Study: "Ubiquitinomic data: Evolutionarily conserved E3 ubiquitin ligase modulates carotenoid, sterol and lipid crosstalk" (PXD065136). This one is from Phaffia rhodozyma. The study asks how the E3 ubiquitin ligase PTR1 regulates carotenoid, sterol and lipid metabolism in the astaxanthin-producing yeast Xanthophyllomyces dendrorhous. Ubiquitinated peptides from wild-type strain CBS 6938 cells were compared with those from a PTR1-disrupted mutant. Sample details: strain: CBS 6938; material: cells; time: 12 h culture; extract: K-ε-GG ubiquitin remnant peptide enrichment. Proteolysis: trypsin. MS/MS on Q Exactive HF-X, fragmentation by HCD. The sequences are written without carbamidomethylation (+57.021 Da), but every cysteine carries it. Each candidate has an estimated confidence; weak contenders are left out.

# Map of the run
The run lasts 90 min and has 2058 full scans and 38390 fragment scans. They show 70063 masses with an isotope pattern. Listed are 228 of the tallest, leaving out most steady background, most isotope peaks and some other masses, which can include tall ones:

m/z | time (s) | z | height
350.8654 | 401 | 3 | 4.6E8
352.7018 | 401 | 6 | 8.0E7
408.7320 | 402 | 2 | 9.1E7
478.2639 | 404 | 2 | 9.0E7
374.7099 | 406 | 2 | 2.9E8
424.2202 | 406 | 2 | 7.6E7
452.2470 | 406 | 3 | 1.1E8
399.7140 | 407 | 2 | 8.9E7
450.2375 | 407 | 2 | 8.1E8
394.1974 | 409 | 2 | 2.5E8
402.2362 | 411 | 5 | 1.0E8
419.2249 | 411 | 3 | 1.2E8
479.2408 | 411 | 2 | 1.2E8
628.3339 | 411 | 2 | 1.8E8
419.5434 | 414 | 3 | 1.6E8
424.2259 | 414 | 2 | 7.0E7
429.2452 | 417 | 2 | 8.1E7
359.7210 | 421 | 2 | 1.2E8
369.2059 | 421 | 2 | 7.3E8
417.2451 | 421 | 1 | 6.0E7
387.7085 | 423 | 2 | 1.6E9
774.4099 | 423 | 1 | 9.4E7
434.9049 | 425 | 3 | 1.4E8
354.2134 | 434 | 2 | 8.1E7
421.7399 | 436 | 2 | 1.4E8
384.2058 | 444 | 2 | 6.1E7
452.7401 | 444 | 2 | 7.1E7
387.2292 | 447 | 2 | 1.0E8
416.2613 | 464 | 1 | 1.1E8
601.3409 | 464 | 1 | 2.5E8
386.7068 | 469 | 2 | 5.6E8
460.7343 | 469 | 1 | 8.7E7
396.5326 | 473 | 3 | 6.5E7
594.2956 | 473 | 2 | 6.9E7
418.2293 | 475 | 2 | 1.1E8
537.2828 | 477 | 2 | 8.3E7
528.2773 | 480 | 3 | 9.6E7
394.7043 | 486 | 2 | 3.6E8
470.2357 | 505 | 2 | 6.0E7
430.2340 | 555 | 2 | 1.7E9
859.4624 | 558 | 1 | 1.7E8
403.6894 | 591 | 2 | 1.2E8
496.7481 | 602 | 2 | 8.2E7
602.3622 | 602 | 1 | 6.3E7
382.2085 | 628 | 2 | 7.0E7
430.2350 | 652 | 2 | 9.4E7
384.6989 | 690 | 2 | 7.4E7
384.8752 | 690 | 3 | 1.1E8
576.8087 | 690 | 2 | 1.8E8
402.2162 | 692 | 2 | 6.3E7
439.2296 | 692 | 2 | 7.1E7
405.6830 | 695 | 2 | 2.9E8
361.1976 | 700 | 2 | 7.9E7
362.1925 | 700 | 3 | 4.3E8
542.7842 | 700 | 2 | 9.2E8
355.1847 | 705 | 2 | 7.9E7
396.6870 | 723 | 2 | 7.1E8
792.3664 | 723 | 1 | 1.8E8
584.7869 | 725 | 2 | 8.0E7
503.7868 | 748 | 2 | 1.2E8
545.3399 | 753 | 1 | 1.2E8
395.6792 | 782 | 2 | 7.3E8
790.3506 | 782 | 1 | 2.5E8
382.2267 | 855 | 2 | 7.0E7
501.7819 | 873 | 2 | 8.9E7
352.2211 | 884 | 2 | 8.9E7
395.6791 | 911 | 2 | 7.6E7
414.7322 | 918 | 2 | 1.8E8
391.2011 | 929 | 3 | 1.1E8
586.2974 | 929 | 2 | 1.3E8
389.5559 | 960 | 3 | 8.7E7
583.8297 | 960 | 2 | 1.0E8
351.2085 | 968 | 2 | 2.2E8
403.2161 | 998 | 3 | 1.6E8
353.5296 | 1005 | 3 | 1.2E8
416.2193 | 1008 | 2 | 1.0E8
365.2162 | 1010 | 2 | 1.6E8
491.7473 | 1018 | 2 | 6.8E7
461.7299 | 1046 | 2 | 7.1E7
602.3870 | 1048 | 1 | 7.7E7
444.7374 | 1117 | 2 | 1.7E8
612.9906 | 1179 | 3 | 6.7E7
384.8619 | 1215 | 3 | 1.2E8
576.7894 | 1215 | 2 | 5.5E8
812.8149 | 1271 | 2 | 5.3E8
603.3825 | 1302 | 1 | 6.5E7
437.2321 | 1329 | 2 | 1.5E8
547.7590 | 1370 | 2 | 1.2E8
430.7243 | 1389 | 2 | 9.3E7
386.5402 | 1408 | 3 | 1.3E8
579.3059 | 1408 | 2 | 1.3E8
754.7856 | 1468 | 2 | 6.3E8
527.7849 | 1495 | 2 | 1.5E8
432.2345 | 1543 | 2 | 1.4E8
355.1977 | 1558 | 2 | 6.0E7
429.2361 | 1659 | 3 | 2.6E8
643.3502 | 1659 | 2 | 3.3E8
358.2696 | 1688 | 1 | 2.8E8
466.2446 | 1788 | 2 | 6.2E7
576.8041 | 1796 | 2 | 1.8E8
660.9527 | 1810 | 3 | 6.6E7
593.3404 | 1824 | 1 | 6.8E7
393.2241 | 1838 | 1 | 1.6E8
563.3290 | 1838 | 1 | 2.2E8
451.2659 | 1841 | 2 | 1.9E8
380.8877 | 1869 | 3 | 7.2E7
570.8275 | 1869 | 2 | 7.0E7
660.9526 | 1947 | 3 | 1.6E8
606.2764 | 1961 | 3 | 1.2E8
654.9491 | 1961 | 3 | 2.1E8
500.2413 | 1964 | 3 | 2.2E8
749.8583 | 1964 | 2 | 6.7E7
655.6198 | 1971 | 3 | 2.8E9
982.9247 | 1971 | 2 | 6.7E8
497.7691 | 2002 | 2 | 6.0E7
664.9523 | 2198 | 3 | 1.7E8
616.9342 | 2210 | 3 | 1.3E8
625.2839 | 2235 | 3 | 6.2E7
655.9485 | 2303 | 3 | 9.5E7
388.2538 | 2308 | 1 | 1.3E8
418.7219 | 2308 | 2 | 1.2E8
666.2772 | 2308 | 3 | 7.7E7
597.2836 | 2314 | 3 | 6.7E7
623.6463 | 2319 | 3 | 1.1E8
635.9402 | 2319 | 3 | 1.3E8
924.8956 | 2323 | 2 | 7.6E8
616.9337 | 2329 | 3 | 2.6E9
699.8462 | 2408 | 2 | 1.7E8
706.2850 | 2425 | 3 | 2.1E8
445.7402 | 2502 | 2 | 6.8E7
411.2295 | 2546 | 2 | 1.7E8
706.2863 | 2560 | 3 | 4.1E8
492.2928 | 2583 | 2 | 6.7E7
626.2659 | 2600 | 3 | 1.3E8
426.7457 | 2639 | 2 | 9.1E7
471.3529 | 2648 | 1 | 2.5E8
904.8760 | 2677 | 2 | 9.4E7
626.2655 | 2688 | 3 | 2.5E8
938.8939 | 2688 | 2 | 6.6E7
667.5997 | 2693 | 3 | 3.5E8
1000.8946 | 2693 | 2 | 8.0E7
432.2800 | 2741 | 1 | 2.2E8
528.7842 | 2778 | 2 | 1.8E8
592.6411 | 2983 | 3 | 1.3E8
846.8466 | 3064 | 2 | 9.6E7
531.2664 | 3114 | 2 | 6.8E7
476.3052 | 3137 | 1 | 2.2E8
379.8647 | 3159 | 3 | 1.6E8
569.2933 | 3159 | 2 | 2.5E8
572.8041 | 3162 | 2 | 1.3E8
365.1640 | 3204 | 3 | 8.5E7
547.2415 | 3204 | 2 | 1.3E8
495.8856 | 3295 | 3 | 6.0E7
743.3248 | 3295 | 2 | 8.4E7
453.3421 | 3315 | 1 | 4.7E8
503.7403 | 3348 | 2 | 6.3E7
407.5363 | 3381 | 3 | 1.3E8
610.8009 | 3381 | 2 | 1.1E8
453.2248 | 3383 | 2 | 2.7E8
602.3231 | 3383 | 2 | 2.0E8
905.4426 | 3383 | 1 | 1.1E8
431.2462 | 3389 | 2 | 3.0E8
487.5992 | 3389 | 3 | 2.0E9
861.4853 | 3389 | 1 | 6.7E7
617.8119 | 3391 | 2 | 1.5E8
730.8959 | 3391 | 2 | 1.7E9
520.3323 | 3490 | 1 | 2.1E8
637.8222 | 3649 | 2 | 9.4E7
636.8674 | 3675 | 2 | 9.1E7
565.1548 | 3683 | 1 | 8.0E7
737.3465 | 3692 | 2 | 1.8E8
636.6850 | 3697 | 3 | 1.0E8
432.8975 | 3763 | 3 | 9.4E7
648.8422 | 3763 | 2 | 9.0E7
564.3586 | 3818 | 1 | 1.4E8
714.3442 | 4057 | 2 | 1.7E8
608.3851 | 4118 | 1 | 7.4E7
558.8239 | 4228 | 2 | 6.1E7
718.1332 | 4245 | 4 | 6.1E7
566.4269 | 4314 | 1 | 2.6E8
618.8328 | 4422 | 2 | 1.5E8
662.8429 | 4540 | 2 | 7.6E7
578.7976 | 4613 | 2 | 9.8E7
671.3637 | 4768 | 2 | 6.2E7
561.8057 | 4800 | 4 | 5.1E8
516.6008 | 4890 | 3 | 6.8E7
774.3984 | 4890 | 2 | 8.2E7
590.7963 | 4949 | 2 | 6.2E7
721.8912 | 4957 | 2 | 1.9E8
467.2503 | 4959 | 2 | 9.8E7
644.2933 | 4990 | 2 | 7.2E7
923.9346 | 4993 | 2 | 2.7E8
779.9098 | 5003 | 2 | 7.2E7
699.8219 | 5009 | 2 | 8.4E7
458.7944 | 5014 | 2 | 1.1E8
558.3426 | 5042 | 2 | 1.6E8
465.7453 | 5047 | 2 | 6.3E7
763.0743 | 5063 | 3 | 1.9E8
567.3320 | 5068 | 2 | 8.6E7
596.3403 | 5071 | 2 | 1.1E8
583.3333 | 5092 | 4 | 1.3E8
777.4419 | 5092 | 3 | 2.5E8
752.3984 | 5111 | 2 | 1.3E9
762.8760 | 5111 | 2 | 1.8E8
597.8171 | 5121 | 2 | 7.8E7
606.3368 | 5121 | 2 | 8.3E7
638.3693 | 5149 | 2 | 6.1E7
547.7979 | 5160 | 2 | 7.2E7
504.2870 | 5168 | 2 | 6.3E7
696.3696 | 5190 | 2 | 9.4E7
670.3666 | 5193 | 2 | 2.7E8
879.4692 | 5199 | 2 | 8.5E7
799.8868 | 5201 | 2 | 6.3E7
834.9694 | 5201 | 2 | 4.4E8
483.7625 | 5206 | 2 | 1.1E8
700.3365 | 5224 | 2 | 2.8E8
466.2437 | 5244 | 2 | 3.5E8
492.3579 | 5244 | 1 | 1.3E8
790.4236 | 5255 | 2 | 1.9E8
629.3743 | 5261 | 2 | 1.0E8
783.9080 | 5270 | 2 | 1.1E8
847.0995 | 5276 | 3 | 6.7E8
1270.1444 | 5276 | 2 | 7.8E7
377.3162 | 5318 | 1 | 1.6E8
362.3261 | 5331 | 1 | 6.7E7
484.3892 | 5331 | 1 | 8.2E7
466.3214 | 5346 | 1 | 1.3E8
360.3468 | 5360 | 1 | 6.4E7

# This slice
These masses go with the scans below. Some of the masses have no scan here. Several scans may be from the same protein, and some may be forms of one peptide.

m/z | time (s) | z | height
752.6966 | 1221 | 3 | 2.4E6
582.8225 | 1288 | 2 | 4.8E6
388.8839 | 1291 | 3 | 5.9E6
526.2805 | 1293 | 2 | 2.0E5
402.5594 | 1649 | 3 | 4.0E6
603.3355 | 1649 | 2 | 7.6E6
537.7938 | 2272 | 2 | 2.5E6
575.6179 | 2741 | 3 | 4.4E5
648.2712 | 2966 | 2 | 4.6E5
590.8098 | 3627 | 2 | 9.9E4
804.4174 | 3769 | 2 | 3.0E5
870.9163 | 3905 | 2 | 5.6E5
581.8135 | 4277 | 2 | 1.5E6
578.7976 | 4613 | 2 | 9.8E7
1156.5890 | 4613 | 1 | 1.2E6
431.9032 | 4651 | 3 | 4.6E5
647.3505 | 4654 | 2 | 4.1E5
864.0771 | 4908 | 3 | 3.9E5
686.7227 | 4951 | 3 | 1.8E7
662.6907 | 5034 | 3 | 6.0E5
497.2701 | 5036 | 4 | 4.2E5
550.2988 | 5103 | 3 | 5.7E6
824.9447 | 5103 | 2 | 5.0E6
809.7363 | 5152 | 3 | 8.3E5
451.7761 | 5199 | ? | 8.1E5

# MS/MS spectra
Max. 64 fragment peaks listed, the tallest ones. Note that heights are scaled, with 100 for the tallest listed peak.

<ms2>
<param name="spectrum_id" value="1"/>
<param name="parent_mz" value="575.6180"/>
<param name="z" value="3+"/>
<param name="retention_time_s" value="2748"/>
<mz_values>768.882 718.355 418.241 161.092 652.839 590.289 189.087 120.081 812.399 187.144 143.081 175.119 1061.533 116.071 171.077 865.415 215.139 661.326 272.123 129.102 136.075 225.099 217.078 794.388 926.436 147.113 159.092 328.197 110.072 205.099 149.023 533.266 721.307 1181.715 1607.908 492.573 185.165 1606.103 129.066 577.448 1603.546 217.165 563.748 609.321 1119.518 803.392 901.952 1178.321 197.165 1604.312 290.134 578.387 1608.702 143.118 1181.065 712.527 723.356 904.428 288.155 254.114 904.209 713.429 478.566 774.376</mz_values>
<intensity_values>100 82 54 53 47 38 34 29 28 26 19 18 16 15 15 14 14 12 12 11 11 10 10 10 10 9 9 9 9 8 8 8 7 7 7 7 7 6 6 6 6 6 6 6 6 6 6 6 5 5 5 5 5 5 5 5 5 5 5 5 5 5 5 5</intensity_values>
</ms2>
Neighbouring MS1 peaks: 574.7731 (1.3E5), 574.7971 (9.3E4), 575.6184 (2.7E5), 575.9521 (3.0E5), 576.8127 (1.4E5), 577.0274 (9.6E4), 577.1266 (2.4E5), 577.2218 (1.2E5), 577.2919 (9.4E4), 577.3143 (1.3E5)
Annotation: 120.081 = imm. F, 129.066 = internal GA, 161.092 = a2+, 171.077 = b2-H2O+, 175.119 = y1+, 189.087 = b2+, 205.099 = internal FG, 272.123 = b3-H2O+, 290.134 = b3+, 418.241 = y4+, 533.266 = y5+, 590.289 = y6+, 609.321 = y12++, 652.839 = y13++, 661.326 = y7+, 768.882 = y15++, 803.392 = y16-H2O++, 812.399 = y16++, 865.415 = y9+, 1061.533 = y11+
Sequences that fit: {"TSTMSRPVFGAGDGSVR": "99%"}
Protein: Voltage-dependent ion-selective channel (A0A0F7SW09, Phaffia rhodozyma)

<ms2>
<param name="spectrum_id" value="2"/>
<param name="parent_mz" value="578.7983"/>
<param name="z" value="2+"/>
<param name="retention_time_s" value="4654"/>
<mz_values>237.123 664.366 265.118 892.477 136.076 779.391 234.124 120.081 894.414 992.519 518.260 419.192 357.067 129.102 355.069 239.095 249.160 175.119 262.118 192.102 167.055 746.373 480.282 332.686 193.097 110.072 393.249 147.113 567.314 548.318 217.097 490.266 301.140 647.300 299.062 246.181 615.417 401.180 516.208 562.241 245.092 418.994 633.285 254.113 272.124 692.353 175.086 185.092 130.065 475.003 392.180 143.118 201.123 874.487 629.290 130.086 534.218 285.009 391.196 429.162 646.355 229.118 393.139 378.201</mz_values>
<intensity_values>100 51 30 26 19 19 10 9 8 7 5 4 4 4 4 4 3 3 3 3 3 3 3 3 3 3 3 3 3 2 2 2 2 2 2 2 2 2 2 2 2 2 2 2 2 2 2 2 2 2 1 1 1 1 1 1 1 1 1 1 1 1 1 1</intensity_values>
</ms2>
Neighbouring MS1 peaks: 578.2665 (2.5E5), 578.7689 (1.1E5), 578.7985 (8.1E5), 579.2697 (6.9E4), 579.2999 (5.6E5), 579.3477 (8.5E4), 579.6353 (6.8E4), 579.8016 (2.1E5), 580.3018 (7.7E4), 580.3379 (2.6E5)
Annotation: 120.081 = imm. F, 129.102 = y1-H2O+, 130.086 = y1-NH3+, 136.076 = imm. Y, 147.113 = y1+, 185.092 = internal PS, 201.123 = internal LD-CO, 229.118 = internal LD, 237.123 = a2+, 246.181 = y2+, 254.113 = internal PSS-H2O, 265.118 = b2+, 272.124 = internal PSS, 332.686 = y6++, 378.201 = b3+, 392.180 = internal YLD, 393.249 = y3+, 419.192 = internal PSSF, 480.282 = y4+, 518.260 = internal PSSFV, 567.314 = y5+, 646.355 = y6-H2O+, 664.366 = y6+, 779.391 = y7+, 892.477 = y8+
Sequences that fit: {"TYLDPSSFVK": "99%"}
Protein: Voltage-dependent ion-selective channel (A0A0F7SW09, Phaffia rhodozyma)

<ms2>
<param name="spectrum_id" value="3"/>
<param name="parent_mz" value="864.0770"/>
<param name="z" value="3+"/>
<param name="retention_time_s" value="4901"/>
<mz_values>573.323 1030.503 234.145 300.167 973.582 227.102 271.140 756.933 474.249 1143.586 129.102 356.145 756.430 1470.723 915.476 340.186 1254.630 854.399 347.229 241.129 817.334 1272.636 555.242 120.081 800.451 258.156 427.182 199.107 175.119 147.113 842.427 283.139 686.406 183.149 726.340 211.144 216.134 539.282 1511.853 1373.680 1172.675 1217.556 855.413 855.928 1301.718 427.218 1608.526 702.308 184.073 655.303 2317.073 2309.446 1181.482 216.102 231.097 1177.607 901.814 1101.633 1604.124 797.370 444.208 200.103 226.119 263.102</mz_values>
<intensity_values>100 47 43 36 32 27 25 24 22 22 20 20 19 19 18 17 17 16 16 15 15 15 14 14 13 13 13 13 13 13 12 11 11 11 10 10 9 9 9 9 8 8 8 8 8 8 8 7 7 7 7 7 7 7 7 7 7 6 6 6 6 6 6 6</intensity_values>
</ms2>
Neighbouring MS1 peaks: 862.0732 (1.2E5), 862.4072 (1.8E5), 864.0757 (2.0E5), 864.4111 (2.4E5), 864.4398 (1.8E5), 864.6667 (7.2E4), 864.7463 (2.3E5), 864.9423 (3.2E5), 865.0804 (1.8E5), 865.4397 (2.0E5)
Annotation: 120.081 = imm. F, 129.102 = y1-H2O+, 147.113 = y1+, 183.149 = internal LP-CO, 199.107 = internal PE-CO, 200.103 = internal AQ, 211.144 = internal LP, 216.134 = y2-H2O+, 227.102 = internal PE, 231.097 = internal TE, 234.145 = y2+, 263.102 = internal FD, 283.139 = b2-NH3+, 300.167 = b2+, 340.186 = internal LPE, 347.229 = y3+, 356.145 = internal PEE, 427.182 = internal PEEA, 427.218 = internal PEIS, 555.242 = internal PEEAQ, 573.323 = y5+, 655.303 = b5+, 686.406 = y6+, 702.308 = internal PEEAQF, 726.340 = b6+, 800.451 = y7+, 854.399 = b7+, 915.476 = y8+, 1030.503 = y9+, 1143.586 = y10+, 1254.630 = y11-H2O+, 1272.636 = y11+, 1373.680 = y12+
Sequences that fit: {"GK(+114.04)PEEAQFDTTELDDNLPEISK": "99%"}
Protein: Monocarboxylate transporter (A0A0F7SIE3, Phaffia rhodozyma)

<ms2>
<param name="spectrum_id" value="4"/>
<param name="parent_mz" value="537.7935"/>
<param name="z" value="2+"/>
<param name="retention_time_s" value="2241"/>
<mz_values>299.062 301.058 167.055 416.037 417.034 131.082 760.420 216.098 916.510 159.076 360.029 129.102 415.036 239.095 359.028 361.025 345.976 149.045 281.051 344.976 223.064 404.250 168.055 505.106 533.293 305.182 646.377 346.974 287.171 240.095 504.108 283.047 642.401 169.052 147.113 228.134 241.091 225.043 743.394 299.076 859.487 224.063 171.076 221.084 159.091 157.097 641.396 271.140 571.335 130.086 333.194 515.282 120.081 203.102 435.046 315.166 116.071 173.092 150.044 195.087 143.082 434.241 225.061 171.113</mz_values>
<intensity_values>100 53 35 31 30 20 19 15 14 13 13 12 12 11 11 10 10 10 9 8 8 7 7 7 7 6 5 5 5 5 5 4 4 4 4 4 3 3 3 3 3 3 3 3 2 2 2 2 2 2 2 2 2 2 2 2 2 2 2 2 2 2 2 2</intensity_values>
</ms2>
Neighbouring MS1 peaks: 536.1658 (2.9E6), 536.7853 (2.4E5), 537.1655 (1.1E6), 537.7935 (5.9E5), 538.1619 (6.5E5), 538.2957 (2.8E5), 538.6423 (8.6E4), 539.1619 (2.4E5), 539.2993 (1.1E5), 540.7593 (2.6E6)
Annotation: 129.102 = y1-H2O+, 130.086 = y1-NH3+, 131.082 = a2+, 147.113 = y1+, 159.076 = b2+, 216.098 = b3+, 228.134 = internal AGV, 271.140 = internal GVN, 287.171 = y3-H2O+, 305.182 = y3+, 315.166 = b4+, 404.250 = y4+, 515.282 = y5-H2O+, 533.293 = y5+, 646.377 = y6+, 743.394 = y7-NH3+, 760.420 = y7+, 859.487 = y8+, 916.510 = y9+
Sequences that fit: {"SAGVNLEVGTK": "99%"}
Protein: Voltage-dependent ion-selective channel (A0A0F7SW09, Phaffia rhodozyma)

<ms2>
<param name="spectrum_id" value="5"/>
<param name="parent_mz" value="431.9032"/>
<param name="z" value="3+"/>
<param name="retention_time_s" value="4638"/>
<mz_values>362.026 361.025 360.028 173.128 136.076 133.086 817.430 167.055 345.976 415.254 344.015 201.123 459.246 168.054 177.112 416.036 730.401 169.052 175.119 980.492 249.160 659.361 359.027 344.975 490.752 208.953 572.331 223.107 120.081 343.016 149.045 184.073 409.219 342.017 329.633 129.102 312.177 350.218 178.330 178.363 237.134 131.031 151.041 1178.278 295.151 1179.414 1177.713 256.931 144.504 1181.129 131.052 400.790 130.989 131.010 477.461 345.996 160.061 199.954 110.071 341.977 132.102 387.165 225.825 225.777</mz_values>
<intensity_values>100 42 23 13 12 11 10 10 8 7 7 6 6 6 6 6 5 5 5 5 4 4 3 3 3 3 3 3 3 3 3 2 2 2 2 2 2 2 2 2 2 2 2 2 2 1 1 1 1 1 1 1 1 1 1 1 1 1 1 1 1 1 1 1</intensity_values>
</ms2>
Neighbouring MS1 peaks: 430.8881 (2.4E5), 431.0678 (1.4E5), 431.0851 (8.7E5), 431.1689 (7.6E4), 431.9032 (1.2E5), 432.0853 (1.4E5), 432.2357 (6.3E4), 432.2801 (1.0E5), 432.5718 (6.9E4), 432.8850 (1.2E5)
Annotation: 110.071 = imm. H, 120.081 = imm. F, 136.076 = imm. Y, 173.128 = a2+, 175.119 = y1+, 201.123 = b2+, 295.151 = y2-NH3+, 312.177 = y2+, 409.219 = y7++, 459.246 = y3+, 490.752 = y8++, 572.331 = y4+, 659.361 = y5+, 730.401 = y6+, 817.430 = y7+, 980.492 = y8+
Sequences that fit: {"LSIYSASIFHR": "99%"}
Protein: Voltage-dependent ion-selective channel (A0A0F7SW09, Phaffia rhodozyma)

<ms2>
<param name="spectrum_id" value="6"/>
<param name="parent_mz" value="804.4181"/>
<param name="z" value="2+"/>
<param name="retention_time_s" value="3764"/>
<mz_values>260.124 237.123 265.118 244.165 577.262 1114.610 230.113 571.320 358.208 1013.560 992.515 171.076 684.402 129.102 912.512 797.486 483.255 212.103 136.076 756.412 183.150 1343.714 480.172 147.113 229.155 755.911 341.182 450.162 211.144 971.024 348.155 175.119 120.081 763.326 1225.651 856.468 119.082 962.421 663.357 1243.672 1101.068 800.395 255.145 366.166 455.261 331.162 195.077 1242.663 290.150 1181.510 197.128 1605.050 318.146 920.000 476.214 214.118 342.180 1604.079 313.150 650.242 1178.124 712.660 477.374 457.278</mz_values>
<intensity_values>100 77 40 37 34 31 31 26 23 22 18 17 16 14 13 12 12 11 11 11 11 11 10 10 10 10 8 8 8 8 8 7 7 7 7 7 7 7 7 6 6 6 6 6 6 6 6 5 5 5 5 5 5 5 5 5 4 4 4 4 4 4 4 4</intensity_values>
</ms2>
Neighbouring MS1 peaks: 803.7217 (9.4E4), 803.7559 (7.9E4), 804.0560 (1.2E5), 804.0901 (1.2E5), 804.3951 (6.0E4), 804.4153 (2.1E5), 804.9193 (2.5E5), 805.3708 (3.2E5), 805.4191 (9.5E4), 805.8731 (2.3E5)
Annotation: 129.102 = y1-H2O+, 136.076 = imm. Y, 147.113 = y1+, 212.103 = internal NP, 214.118 = internal NV, 230.113 = internal TQ, 237.123 = a2+, 244.165 = y2+, 265.118 = b2+, 313.150 = internal TQT-H2O, 331.162 = internal TQT, 341.182 = y3-NH3+, 348.155 = b3-H2O+, 358.208 = y3+, 366.166 = b3+, 457.278 = y4+, 476.214 = b4-H2O+, 571.320 = y5+, 577.262 = b5-H2O+, 663.357 = y12-H2O++, 684.402 = y6+, 797.486 = y7+, 912.512 = y8+, 1013.560 = y9+, 1114.610 = y10+, 1225.651 = y11-NH3+, 1242.663 = y11+, 1243.672 = y11+ isotope, 1343.714 = y12+
Sequences that fit: {"TYTQTTDLINVNPK": "99%"}
Protein: Dynein heavy chain, cytoplasmic (A0A0F7SU36, Phaffia rhodozyma)

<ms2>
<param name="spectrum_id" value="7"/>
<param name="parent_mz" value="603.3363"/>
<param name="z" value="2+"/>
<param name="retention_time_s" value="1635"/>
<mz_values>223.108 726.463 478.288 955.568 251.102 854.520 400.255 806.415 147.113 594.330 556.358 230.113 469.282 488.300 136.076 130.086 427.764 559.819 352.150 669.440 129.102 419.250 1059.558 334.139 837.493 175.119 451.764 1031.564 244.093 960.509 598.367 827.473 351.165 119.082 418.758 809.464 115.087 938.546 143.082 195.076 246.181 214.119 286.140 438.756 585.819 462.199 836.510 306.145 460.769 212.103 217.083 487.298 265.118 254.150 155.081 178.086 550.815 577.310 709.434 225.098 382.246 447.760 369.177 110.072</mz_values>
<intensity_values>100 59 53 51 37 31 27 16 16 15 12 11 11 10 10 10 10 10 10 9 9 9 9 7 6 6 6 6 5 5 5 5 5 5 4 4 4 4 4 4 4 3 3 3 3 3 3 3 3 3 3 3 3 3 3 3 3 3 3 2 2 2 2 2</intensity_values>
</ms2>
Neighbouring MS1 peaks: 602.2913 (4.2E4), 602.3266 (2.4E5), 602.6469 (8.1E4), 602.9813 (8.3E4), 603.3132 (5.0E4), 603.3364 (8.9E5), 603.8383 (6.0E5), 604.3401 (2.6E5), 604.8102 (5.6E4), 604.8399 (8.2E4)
Annotation: 129.102 = y1-H2O+, 130.086 = y1-NH3+, 136.076 = imm. Y, 147.113 = y1+, 155.081 = internal PG, 212.103 = internal TQ-H2O, 223.108 = a2+, 230.113 = internal TQ, 246.181 = y2+, 251.102 = b2+, 254.150 = internal PGV, 265.118 = internal YT, 334.139 = b3-H2O+, 352.150 = b3+, 382.246 = y4-H2O+, 400.255 = y4+, 419.250 = y8-NH3++, 427.764 = y8++, 462.199 = b4-H2O+, 469.282 = y9-H2O++, 478.288 = y9++, 550.815 = y10-H2O++, 556.358 = y5+, 559.819 = y10++, 594.330 = precursor-H2O++, 669.440 = y6+, 709.434 = y7-NH3+, 726.463 = y7+, 806.415 = b7+, 837.493 = y8-NH3+, 854.520 = y8+, 938.546 = y9-NH3+, 955.568 = y9+, 1031.564 = a10+, 1059.558 = b10+
Sequences that fit: {"SYTQGLRPGVK": "99%"}
Protein: Voltage-dependent ion-selective channel (A0A0F7SW09, Phaffia rhodozyma)

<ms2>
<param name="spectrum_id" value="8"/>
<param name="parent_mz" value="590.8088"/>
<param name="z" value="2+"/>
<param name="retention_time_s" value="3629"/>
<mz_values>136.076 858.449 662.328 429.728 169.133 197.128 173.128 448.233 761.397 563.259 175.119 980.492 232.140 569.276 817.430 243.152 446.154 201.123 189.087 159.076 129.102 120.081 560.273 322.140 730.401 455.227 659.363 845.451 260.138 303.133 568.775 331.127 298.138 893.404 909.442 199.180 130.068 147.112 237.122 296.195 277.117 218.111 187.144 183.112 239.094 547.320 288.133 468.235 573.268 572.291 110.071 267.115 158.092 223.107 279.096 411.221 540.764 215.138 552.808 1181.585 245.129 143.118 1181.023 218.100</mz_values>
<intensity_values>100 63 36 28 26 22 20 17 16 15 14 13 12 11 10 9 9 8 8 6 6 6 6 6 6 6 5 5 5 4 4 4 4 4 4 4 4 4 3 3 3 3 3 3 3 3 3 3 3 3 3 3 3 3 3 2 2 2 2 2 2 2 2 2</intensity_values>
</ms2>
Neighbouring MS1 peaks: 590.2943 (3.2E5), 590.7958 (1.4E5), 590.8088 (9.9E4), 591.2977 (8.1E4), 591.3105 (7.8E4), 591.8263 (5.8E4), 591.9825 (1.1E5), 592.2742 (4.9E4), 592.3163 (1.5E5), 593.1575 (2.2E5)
Against scan 5, the neutral mass is about 113.08 Da lighter. Recurring here: that scan's y1+, y5+, y6+, y7+ and y8+.
Annotation: 110.071 = imm. H, 120.081 = imm. F, 136.076 = imm. Y, 158.092 = y1-NH3+, 173.128 = a2+, 175.119 = y1+, 183.112 = b2-H2O+, 201.123 = b2+, 322.140 = internal YSA, 659.363 = y5+, 730.401 = y6+, 817.430 = y7+, 980.492 = y8+
Sequences that fit: {"SIYSASIFHR": "80%"}
Protein: Voltage-dependent ion-selective channel (A0A0F7SW09, Phaffia rhodozyma), if the peptide is right

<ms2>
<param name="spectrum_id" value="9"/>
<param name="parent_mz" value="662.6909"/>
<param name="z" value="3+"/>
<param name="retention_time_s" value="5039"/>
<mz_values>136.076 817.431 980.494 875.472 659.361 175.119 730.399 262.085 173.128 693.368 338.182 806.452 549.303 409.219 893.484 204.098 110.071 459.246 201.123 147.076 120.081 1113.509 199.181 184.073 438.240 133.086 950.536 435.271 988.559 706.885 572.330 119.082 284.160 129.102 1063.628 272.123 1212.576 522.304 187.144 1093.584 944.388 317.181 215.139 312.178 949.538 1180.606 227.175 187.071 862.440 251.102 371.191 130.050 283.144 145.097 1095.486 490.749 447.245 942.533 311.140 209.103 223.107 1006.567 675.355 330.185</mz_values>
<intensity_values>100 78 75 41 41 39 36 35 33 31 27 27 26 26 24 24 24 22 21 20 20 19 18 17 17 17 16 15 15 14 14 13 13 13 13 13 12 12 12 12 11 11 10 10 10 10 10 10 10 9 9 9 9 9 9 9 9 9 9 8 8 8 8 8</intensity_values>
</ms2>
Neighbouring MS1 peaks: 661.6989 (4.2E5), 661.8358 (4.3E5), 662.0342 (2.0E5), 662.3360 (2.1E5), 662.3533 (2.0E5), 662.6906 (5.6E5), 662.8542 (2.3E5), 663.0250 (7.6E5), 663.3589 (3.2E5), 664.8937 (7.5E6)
Compared with scan 5, this peptide measures about 692.36 Da heavier. The peaks in common include that scan's y2+, y3+, y4+, y5+, y6+, y7+, y8+ and y8++. Moved by the same mass: that scan's b2+ to 893.484 (b9+ here).
Annotation: 110.071 = imm. H, 120.081 = imm. F, 136.076 = imm. Y, 173.128 = a2+, 175.119 = y1+, 201.123 = b2+, 209.103 = internal HA, 223.107 = internal YS-CO, 251.102 = internal YS, 312.178 = y2+, 330.185 = y5++, 338.182 = b3+, 409.219 = b4+, 438.240 = b9-H2O++, 447.245 = b9++, 459.246 = y3+, 490.749 = y8++, 522.304 = b5+, 572.330 = y4+, 659.361 = y5+, 675.355 = b7-H2O+, 693.368 = b7+, 730.399 = y6+, 806.452 = b8+, 817.431 = y7+, 875.472 = b9-H2O+, 893.484 = b9+, 980.494 = y8+, 988.559 = b10-H2O+, 1006.567 = b10+, 1093.584 = y9+, 1180.606 = y10+
Sequences that fit: {"TVHALGNLSIYSASIFHR": "99%"}
Protein: Voltage-dependent ion-selective channel (A0A0F7SW09, Phaffia rhodozyma)

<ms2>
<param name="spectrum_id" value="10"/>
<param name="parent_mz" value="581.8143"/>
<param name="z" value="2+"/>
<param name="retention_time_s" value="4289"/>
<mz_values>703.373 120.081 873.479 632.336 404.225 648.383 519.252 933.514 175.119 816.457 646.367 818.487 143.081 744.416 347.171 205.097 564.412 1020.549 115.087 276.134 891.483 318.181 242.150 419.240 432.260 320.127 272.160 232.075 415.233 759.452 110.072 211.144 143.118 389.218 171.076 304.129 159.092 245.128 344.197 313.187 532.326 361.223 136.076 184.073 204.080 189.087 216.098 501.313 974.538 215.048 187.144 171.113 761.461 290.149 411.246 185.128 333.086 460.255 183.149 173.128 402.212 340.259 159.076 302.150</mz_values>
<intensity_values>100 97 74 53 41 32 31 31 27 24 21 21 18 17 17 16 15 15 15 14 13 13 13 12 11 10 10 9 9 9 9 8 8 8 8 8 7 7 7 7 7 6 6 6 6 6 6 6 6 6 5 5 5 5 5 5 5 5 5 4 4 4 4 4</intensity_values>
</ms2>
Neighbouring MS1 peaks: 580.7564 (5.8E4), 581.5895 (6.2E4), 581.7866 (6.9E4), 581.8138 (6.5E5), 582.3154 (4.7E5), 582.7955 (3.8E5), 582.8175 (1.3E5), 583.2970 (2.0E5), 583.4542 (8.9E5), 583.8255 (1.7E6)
Annotation: 115.087 = a2+, 120.081 = imm. F, 143.081 = b2+, 143.118 = internal GL-CO, 171.113 = internal GL, 175.119 = y1+, 185.128 = internal LA, 205.097 = internal FG, 242.150 = internal GLA, 276.134 = internal AFG, 290.149 = b3+, 318.181 = internal FGL, 347.171 = b4+, 389.218 = internal AFGL, 404.225 = y3+, 432.260 = a5+, 460.255 = b5+, 519.252 = y4+, 632.336 = y5+, 703.373 = y6+, 816.457 = y7+, 873.479 = y8+, 1020.549 = y9+
Sequences that fit: {"AAFGLALDTQR": "99%"}
Protein: Voltage-dependent ion-selective channel (A0A0F7SW09, Phaffia rhodozyma)
Looks chimeric with: ACDGIFQVVR (2+, m/z 582.80): 232.075 = b2+, 501.313 = y4+, 648.383 = y5+, 818.487 = y7+, 933.514 = y8+

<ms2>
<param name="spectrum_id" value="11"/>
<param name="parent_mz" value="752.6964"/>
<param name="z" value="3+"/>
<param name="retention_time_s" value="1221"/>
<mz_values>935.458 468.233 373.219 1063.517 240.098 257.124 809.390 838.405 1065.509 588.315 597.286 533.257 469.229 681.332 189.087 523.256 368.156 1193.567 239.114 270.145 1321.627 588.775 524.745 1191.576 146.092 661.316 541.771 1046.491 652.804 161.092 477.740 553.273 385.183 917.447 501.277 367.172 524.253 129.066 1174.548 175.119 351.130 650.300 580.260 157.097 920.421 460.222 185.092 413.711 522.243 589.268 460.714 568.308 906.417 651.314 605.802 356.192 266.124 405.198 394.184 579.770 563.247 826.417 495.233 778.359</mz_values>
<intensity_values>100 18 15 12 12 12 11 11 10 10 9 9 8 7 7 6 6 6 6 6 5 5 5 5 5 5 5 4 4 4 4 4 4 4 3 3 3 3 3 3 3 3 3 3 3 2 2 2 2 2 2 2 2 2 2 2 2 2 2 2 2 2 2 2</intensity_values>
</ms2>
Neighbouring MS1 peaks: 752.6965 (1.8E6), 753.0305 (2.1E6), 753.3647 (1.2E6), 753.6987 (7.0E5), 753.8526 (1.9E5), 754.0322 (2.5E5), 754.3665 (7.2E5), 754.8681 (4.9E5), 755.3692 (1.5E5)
Annotation: 157.097 = internal PS-CO, 161.092 = a2+, 175.119 = y1+, 185.092 = internal PS, 189.087 = b2+, 257.124 = internal QQ, 266.124 = internal QH, 270.145 = b3-H2O+, 356.192 = y3-NH3+, 373.219 = y3+, 385.183 = internal QQQ, 394.184 = internal QHQ, 405.198 = b7++, 460.222 = b8-H2O++, 460.714 = b8-NH3++, 468.233 = y8++, 469.229 = b8++, 501.277 = y4+, 522.243 = internal QHQQ, 523.256 = y9-H2O++, 524.253 = b9-H2O++, 524.745 = b9-NH3++, 533.257 = b9++, 553.273 = b5+, 563.247 = internal PSYSQ, 588.315 = y5+, 588.775 = b10-NH3++, 597.286 = b10++, 651.314 = y11-H2O++, 652.804 = b11-NH3++, 661.316 = b11++, 681.332 = b6+, 809.390 = b7+, 838.405 = y7+, 917.447 = y8-H2O+, 920.421 = b8-NH3+, 935.458 = y8+, 1046.491 = y9-NH3+, 1063.517 = y9+, 1065.509 = b9+, 1174.548 = y10-NH3+, 1191.576 = y10+, 1193.567 = b10+, 1321.627 = b11+
Sequences that fit: {"TSVQHQQQQQQPSYSQPTR": "99%"}
Protein: Voltage-dependent ion-selective channel (A0A0F7SW09, Phaffia rhodozyma)

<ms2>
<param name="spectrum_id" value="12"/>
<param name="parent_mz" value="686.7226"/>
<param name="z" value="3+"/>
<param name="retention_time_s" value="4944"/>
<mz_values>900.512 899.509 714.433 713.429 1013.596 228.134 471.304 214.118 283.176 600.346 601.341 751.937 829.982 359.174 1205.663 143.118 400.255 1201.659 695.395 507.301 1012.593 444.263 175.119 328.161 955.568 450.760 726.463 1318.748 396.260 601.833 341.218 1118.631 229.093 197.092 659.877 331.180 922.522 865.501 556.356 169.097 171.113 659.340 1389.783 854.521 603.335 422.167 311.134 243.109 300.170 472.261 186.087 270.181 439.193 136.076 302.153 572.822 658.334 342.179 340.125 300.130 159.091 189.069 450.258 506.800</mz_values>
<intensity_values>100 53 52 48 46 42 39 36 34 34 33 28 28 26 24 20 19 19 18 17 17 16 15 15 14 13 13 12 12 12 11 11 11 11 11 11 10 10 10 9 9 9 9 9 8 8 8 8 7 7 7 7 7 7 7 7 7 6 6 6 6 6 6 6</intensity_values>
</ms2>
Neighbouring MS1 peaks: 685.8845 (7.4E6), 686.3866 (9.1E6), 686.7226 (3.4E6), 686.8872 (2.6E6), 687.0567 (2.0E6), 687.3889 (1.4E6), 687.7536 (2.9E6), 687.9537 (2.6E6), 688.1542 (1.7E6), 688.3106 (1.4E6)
Annotation: 136.076 = imm. Y, 197.092 = b2-NH3+, 214.118 = b2+, 228.134 = internal AGV, 243.109 = internal NAG, 270.181 = internal GVL, 300.130 = internal NNA, 300.170 = a3+, 311.134 = b3-NH3+, 328.161 = b3+, 341.218 = internal AGVL, 342.179 = internal NAGV, 400.255 = y4+, 439.193 = b5-NH3+, 556.356 = y5+, 603.335 = y11++, 659.877 = y12++, 695.395 = y13++, 726.463 = y7+, 751.937 = y14++, 829.982 = y16++, 854.521 = y8+, 865.501 = y17++, 922.522 = y18++, 955.568 = y9+, 1118.631 = y10+, 1205.663 = y11+, 1318.748 = y12+, 1389.783 = y13+
Sequences that fit: {"VNNAGVLALSYTQGLRPGVK isolated at M+1": "99%"}
Protein: Voltage-dependent ion-selective channel (A0A0F7SW09, Phaffia rhodozyma)

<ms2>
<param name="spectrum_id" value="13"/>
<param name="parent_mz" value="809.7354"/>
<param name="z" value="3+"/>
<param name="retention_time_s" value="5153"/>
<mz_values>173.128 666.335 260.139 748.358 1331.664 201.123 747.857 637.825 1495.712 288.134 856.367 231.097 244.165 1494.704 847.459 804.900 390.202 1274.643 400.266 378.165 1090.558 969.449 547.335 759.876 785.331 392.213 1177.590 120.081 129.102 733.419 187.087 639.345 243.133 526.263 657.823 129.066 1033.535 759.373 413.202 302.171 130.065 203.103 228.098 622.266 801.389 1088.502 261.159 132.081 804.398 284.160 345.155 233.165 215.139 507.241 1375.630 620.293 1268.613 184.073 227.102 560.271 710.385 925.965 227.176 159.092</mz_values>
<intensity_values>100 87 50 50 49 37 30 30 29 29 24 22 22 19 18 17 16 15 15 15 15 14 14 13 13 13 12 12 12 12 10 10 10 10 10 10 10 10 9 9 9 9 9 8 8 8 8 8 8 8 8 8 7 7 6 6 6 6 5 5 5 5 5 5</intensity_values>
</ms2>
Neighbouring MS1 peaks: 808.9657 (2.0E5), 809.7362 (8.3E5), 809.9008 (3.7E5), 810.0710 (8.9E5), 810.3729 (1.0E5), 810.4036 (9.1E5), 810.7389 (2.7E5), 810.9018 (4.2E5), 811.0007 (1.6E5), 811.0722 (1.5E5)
Annotation: 120.081 = imm. F, 129.102 = y1-H2O+, 173.128 = a2+, 201.123 = b2+, 284.160 = b3-H2O+, 302.171 = b3+, 378.165 = internal TEF, 390.202 = internal EFL, 392.213 = y4+, 413.202 = b4-H2O+, 507.241 = y5+, 526.263 = internal PEGK(+114.04), 560.271 = b5-H2O+, 622.266 = y6+, 639.345 = internal PEGK(+114.04)I, 710.385 = internal PEGK(+114.04)IA, 747.857 = y13++, 748.358 = y13++ isotope, 785.331 = y7+, 804.398 = y14++, 856.367 = y8+, 969.449 = y9+, 1268.613 = y11+, 1494.704 = y13+, 1495.712 = y13+ isotope
Sequences that fit: {"SITEFLELPEGK(+114.04)IAYDDTGSK": "99%"}
Protein: Soluble epoxide hydrolase (A0A0F7STW7, Phaffia rhodozyma)

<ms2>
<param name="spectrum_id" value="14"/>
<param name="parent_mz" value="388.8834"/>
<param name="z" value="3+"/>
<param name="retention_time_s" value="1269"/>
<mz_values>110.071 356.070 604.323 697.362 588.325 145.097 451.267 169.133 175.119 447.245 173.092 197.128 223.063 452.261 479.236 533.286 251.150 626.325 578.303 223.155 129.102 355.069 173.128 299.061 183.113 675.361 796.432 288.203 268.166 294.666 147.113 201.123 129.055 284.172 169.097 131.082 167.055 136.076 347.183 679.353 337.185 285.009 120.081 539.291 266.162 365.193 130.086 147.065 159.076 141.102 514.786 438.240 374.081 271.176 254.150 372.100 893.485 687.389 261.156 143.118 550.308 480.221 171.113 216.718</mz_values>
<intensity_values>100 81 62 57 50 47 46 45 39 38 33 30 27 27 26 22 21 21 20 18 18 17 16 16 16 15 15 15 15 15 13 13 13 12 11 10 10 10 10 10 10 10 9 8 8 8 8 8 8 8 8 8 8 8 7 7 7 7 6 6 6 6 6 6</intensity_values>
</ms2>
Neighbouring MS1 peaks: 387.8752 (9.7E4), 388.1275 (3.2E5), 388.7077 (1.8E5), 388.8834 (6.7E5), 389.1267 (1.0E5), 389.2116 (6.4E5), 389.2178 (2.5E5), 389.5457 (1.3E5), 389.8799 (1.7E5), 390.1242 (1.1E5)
Annotation: 110.071 = imm. H, 129.102 = y1-H2O+, 130.086 = y1-NH3+, 147.113 = y1+, 173.128 = a2+, 183.113 = b2-H2O+, 201.123 = b2+, 254.150 = b3-H2O+, 266.162 = y2-H2O+, 268.166 = internal APV, 284.172 = y2+, 438.240 = y9-H2O++, 447.245 = y9++, 452.261 = y4+, 539.291 = y5+, 626.325 = y6+, 679.353 = y7-H2O+, 697.362 = y7+, 796.432 = y8+, 893.485 = y9+
Sequences that fit: {"LSAPVASSPAHK": "99%"}
Protein: Voltage-dependent ion-selective channel (A0A0F7SW09, Phaffia rhodozyma)
Looks chimeric with: HLNNVHYLR (3+, m/z 389.21): 175.119 = y1+, 251.150 = b2+, 288.203 = y2+, 365.193 = b3+, 451.267 = y3+, 479.236 = b4+, 578.303 = b5+, 588.325 = y4+, 687.389 = y5+

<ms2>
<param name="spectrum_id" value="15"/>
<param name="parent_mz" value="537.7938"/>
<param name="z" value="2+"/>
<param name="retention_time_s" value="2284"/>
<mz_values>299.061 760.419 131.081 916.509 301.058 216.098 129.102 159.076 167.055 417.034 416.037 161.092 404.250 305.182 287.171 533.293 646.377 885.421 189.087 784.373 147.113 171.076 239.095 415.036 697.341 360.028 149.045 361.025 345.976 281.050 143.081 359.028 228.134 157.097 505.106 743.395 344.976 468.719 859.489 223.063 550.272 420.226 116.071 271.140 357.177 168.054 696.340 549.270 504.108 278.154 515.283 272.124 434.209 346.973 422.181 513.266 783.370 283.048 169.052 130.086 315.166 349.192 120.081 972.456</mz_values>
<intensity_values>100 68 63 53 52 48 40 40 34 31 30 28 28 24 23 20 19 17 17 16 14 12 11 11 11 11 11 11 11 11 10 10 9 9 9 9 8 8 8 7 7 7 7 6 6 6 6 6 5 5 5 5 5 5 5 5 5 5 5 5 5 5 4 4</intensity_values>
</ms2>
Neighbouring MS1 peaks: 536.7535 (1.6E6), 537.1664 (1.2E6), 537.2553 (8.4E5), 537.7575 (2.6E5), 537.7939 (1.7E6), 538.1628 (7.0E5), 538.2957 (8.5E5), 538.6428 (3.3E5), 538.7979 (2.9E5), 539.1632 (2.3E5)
Same precursor as scan 4. Recurring here: that scan's y1+, y3+, y4+, y5+, y6+, y7+, y8+ and y9+.
Annotation: 129.102 = y1-H2O+, 130.086 = y1-NH3+, 131.081 = a2+, 147.113 = y1+, 159.076 = b2+, 216.098 = b3+, 228.134 = internal AGV, 271.140 = internal GVN, 287.171 = y3-H2O+, 305.182 = y3+, 315.166 = b4+, 357.177 = internal NLE, 404.250 = y4+, 515.283 = y5-H2O+, 533.293 = y5+, 646.377 = y6+, 743.395 = y7-NH3+, 760.419 = y7+, 859.489 = y8+, 916.509 = y9+
Sequences that fit: {"SAGVNLEVGTK": "99%"}
Protein: Voltage-dependent ion-selective channel (A0A0F7SW09, Phaffia rhodozyma)
Looks chimeric with: TSTSFEAAMK (2+, m/z 536.75): 189.087 = b2+, 278.154 = y2+, 349.192 = y3+, 420.226 = y4+, 549.270 = y5+, 696.340 = y6+, 783.370 = y7+

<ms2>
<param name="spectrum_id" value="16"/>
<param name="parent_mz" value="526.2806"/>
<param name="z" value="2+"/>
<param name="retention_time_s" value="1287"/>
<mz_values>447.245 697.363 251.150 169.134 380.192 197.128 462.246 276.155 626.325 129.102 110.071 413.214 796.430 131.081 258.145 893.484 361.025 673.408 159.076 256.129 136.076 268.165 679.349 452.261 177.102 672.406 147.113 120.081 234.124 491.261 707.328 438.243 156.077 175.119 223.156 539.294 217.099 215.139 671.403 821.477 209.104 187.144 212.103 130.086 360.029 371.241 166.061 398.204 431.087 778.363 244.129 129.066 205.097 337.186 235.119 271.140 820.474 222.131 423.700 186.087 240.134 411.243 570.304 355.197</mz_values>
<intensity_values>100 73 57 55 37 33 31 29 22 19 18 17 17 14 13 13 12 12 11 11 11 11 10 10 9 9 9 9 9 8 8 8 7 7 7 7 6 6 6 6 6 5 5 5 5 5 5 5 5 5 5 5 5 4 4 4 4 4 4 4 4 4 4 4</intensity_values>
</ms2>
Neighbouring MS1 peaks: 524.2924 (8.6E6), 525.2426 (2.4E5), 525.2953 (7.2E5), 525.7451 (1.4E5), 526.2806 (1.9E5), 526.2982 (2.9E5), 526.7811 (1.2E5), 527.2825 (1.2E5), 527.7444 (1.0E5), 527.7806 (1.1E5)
Relative to scan 14, this peptide measures about 113.08 Da lighter. Recurring here: scan 14's y1+, y4+, y5+, y6+, y8+, y9+ and y9++.
Annotation: 110.071 = imm. H, 129.102 = y1-H2O+, 130.086 = y1-NH3+, 131.081 = a2+, 147.113 = y1+, 159.076 = b2+, 240.134 = internal VAS-H2O, 256.129 = b3+, 258.145 = internal VAS, 268.165 = internal APV, 337.186 = b4-H2O+, 355.197 = b4+, 438.243 = y9-H2O++, 447.245 = y9++, 452.261 = y4+, 539.294 = y5+, 626.325 = y6+, 796.430 = y8+, 893.484 = y9+
Sequences that fit: {"SAPVASSPAHK": "99%"}
Protein: Voltage-dependent ion-selective channel (A0A0F7SW09, Phaffia rhodozyma)

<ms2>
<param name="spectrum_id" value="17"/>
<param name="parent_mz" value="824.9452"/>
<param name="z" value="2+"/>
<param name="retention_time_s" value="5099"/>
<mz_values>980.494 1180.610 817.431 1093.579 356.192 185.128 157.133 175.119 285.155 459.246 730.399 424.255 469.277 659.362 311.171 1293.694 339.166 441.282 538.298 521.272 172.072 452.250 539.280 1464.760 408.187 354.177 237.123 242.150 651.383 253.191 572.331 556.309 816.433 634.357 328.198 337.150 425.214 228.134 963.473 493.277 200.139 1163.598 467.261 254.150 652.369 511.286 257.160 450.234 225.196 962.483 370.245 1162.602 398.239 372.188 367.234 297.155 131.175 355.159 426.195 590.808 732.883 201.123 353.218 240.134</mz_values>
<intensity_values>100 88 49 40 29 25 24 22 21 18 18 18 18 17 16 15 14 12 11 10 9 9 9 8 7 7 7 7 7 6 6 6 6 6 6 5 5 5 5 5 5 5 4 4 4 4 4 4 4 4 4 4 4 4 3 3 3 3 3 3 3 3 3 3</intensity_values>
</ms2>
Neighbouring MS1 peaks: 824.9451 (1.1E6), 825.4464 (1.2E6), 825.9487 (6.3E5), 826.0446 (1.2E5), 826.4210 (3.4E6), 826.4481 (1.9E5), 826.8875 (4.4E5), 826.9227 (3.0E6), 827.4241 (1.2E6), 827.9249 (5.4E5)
Against scan 9, this peptide measures about 337.18 Da lighter. Shared peaks include scan 9's y3+, y4+, y5+, y6+, y7+, y8+, y9+ and y10+. Shifted by that mass: that scan's b5+ to 185.128 (b2+ here), b7+ to 356.192 (b4+ here), b8+ to 469.277 (b5+ here), b9+ to 556.309 (b6+ here).
Annotation: 157.133 = a2+, 172.072 = internal GN, 175.119 = y1+, 185.128 = b2+, 200.139 = internal NL-CO, 201.123 = internal LS, 228.134 = internal NL, 242.150 = b3+, 285.155 = internal LGN, 328.198 = a4+, 339.166 = b4-NH3+, 356.192 = b4+, 372.188 = internal GNLS, 398.239 = internal LGNL, 441.282 = a5+, 452.250 = b5-NH3+, 459.246 = y3+, 469.277 = b5+, 538.298 = b6-H2O+, 539.280 = b6-NH3+, 556.309 = b6+, 572.331 = y4+, 590.808 = y10++, 651.383 = b7-H2O+, 652.369 = b7-NH3+, 659.362 = y5+, 730.399 = y6+, 732.883 = y13++, 816.433 = precursor-NH3++, 817.431 = y7+, 962.483 = y8-H2O+, 963.473 = y8-NH3+, 980.494 = y8+, 1093.579 = y9+, 1162.602 = y10-H2O+, 1163.598 = y10-H2O+ isotope, 1180.610 = y10+, 1293.694 = y11+, 1464.760 = y13+
Sequences that fit: {"ALGNLSIYSASIFHR": "99%"}
Protein: Voltage-dependent ion-selective channel (A0A0F7SW09, Phaffia rhodozyma)

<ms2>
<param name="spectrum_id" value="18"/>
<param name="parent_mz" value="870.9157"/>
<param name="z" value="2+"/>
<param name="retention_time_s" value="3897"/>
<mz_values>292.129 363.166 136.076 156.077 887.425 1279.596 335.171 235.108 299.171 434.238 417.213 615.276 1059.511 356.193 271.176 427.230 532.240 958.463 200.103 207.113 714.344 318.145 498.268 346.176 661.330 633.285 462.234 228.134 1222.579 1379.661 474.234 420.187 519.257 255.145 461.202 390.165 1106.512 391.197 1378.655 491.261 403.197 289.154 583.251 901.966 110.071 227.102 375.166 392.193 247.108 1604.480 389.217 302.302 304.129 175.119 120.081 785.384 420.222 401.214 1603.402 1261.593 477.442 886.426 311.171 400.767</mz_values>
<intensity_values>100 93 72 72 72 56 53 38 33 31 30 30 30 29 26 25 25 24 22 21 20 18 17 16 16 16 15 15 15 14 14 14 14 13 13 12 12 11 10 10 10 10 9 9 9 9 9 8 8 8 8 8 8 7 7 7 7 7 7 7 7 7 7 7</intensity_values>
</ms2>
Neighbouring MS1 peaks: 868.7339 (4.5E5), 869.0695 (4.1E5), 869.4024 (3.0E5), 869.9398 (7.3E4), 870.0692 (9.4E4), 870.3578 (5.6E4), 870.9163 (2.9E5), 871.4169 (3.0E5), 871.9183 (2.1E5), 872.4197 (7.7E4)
Annotation: 110.071 = imm. H, 136.076 = imm. Y, 156.077 = y1+, 200.103 = internal AGA, 207.113 = a2+, 227.102 = internal PE, 228.134 = internal GAV, 235.108 = b2+, 255.145 = y2+, 292.129 = b3+, 299.171 = internal AGAV, 335.171 = a4+, 356.193 = y3+, 363.166 = b4+, 390.165 = internal PEY, 391.197 = internal AVGY, 427.230 = y4+, 434.238 = a5+, 461.202 = internal APEY, 462.234 = b5+, 491.261 = a6+, 498.268 = y5+, 519.257 = b6+, 532.240 = internal PEYAA, 633.285 = internal PEYAAT, 661.330 = y6+, 887.425 = y8+, 958.463 = y9+, 1059.511 = y10+, 1222.579 = y11+, 1261.593 = y12-H2O+, 1279.596 = y12+, 1378.655 = y13+, 1379.661 = y13+ isotope
Sequences that fit: {"YAGAVGYTAPEYAATVH": "99%"}
Protein: Voltage-dependent ion-selective channel (A0A0F7SW09, Phaffia rhodozyma)

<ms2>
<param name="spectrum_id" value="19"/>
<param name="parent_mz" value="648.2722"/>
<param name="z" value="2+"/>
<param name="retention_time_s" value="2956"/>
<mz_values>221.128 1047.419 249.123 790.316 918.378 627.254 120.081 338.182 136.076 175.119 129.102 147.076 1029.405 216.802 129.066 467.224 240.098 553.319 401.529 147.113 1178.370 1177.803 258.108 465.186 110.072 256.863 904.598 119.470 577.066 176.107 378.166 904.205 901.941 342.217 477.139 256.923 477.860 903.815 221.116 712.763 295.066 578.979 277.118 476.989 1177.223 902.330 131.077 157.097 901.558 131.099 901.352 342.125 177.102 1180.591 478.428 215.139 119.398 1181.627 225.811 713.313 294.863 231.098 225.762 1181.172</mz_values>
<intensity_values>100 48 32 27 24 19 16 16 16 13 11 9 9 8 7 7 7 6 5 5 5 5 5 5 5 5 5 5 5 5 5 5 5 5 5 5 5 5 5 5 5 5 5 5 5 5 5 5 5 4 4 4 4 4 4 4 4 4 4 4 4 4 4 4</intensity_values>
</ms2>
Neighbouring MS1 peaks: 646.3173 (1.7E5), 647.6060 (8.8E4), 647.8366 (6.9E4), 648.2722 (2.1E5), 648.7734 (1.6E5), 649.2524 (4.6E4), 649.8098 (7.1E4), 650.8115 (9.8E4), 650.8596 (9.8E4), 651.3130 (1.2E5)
Annotation: 120.081 = imm. F, 136.076 = imm. Y, 175.119 = y1+, 221.128 = a2+, 240.098 = internal EQ-H2O, 249.123 = b2+, 258.108 = internal EQ, 277.118 = internal FE, 338.182 = y2+, 378.166 = b3+, 467.224 = y3+, 627.254 = y4+, 790.316 = y5+, 901.352 = y6-NH3+, 918.378 = y6+, 1029.405 = y7-H2O+, 1047.419 = y7+
Sequences that fit: {"TFEQYCEYR": "99%"}
Protein: Dynein heavy chain, cytoplasmic (A0A0F7SU36, Phaffia rhodozyma)

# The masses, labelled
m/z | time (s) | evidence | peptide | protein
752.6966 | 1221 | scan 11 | TSVQHQQQQQQPSYSQPTR | Voltage-dependent ion-selective channel (A0A0F7SW09)
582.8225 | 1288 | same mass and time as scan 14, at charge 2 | LSAPVASSPAHK | Voltage-dependent ion-selective channel (A0A0F7SW09)
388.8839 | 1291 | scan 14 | LSAPVASSPAHK | Voltage-dependent ion-selective channel (A0A0F7SW09)
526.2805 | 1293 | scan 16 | SAPVASSPAHK | Voltage-dependent ion-selective channel (A0A0F7SW09)
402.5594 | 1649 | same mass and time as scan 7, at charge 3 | SYTQGLRPGVK | Voltage-dependent ion-selective channel (A0A0F7SW09)
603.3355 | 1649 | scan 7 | SYTQGLRPGVK | Voltage-dependent ion-selective channel (A0A0F7SW09)
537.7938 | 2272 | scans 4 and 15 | SAGVNLEVGTK | Voltage-dependent ion-selective channel (A0A0F7SW09)
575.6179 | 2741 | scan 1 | TSTMSRPVFGAGDGSVR | Voltage-dependent ion-selective channel (A0A0F7SW09)
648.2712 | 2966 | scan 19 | TFEQYCEYR | Dynein heavy chain, cytoplasmic (A0A0F7SU36)
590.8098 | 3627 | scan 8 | SIYSASIFHR (uncertain) | Voltage-dependent ion-selective channel (A0A0F7SW09), if the peptide is right
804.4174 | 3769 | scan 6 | TYTQTTDLINVNPK | Dynein heavy chain, cytoplasmic (A0A0F7SU36)
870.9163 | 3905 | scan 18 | YAGAVGYTAPEYAATVH | Voltage-dependent ion-selective channel (A0A0F7SW09)
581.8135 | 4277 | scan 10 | AAFGLALDTQR | Voltage-dependent ion-selective channel (A0A0F7SW09)
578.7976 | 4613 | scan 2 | TYLDPSSFVK | Voltage-dependent ion-selective channel (A0A0F7SW09)
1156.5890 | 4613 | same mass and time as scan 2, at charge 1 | TYLDPSSFVK | Voltage-dependent ion-selective channel (A0A0F7SW09)
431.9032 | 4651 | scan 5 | LSIYSASIFHR | Voltage-dependent ion-selective channel (A0A0F7SW09)
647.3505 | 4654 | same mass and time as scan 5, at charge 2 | LSIYSASIFHR | Voltage-dependent ion-selective channel (A0A0F7SW09)
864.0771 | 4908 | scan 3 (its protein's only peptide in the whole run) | GK(+114.04)PEEAQFDTTELDDNLPEISK | Monocarboxylate transporter (A0A0F7SIE3) (rests on one peptide)
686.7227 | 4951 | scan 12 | VNNAGVLALSYTQGLRPGVK isolated at M+1 | Voltage-dependent ion-selective channel (A0A0F7SW09)
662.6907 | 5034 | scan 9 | TVHALGNLSIYSASIFHR | Voltage-dependent ion-selective channel (A0A0F7SW09)
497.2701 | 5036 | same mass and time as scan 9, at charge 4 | TVHALGNLSIYSASIFHR | Voltage-dependent ion-selective channel (A0A0F7SW09)
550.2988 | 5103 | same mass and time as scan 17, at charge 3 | ALGNLSIYSASIFHR | Voltage-dependent ion-selective channel (A0A0F7SW09)
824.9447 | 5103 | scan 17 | ALGNLSIYSASIFHR | Voltage-dependent ion-selective channel (A0A0F7SW09)
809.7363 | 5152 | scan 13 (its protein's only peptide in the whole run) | SITEFLELPEGK(+114.04)IAYDDTGSK | Soluble epoxide hydrolase (A0A0F7STW7) (rests on one peptide)
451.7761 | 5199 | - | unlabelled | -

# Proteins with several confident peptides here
- Scans 1, 2, 4, 5, 7, 9, 10, 11, 12, 14, 15, 16, 17 and 18: 13 peptides of Voltage-dependent ion-selective channel (A0A0F7SW09, Phaffia rhodozyma). These scans cover residues 168-199, 216-236, 239-281, 746-762 and 897-915 of its 1167 residues. Scan 8 may belong here too.
- Scans 6 and 19: 2 peptides of Dynein heavy chain, cytoplasmic (A0A0F7SU36, Phaffia rhodozyma). These scans cover residues 848-861 and 2683-2691 of its 4665 residues.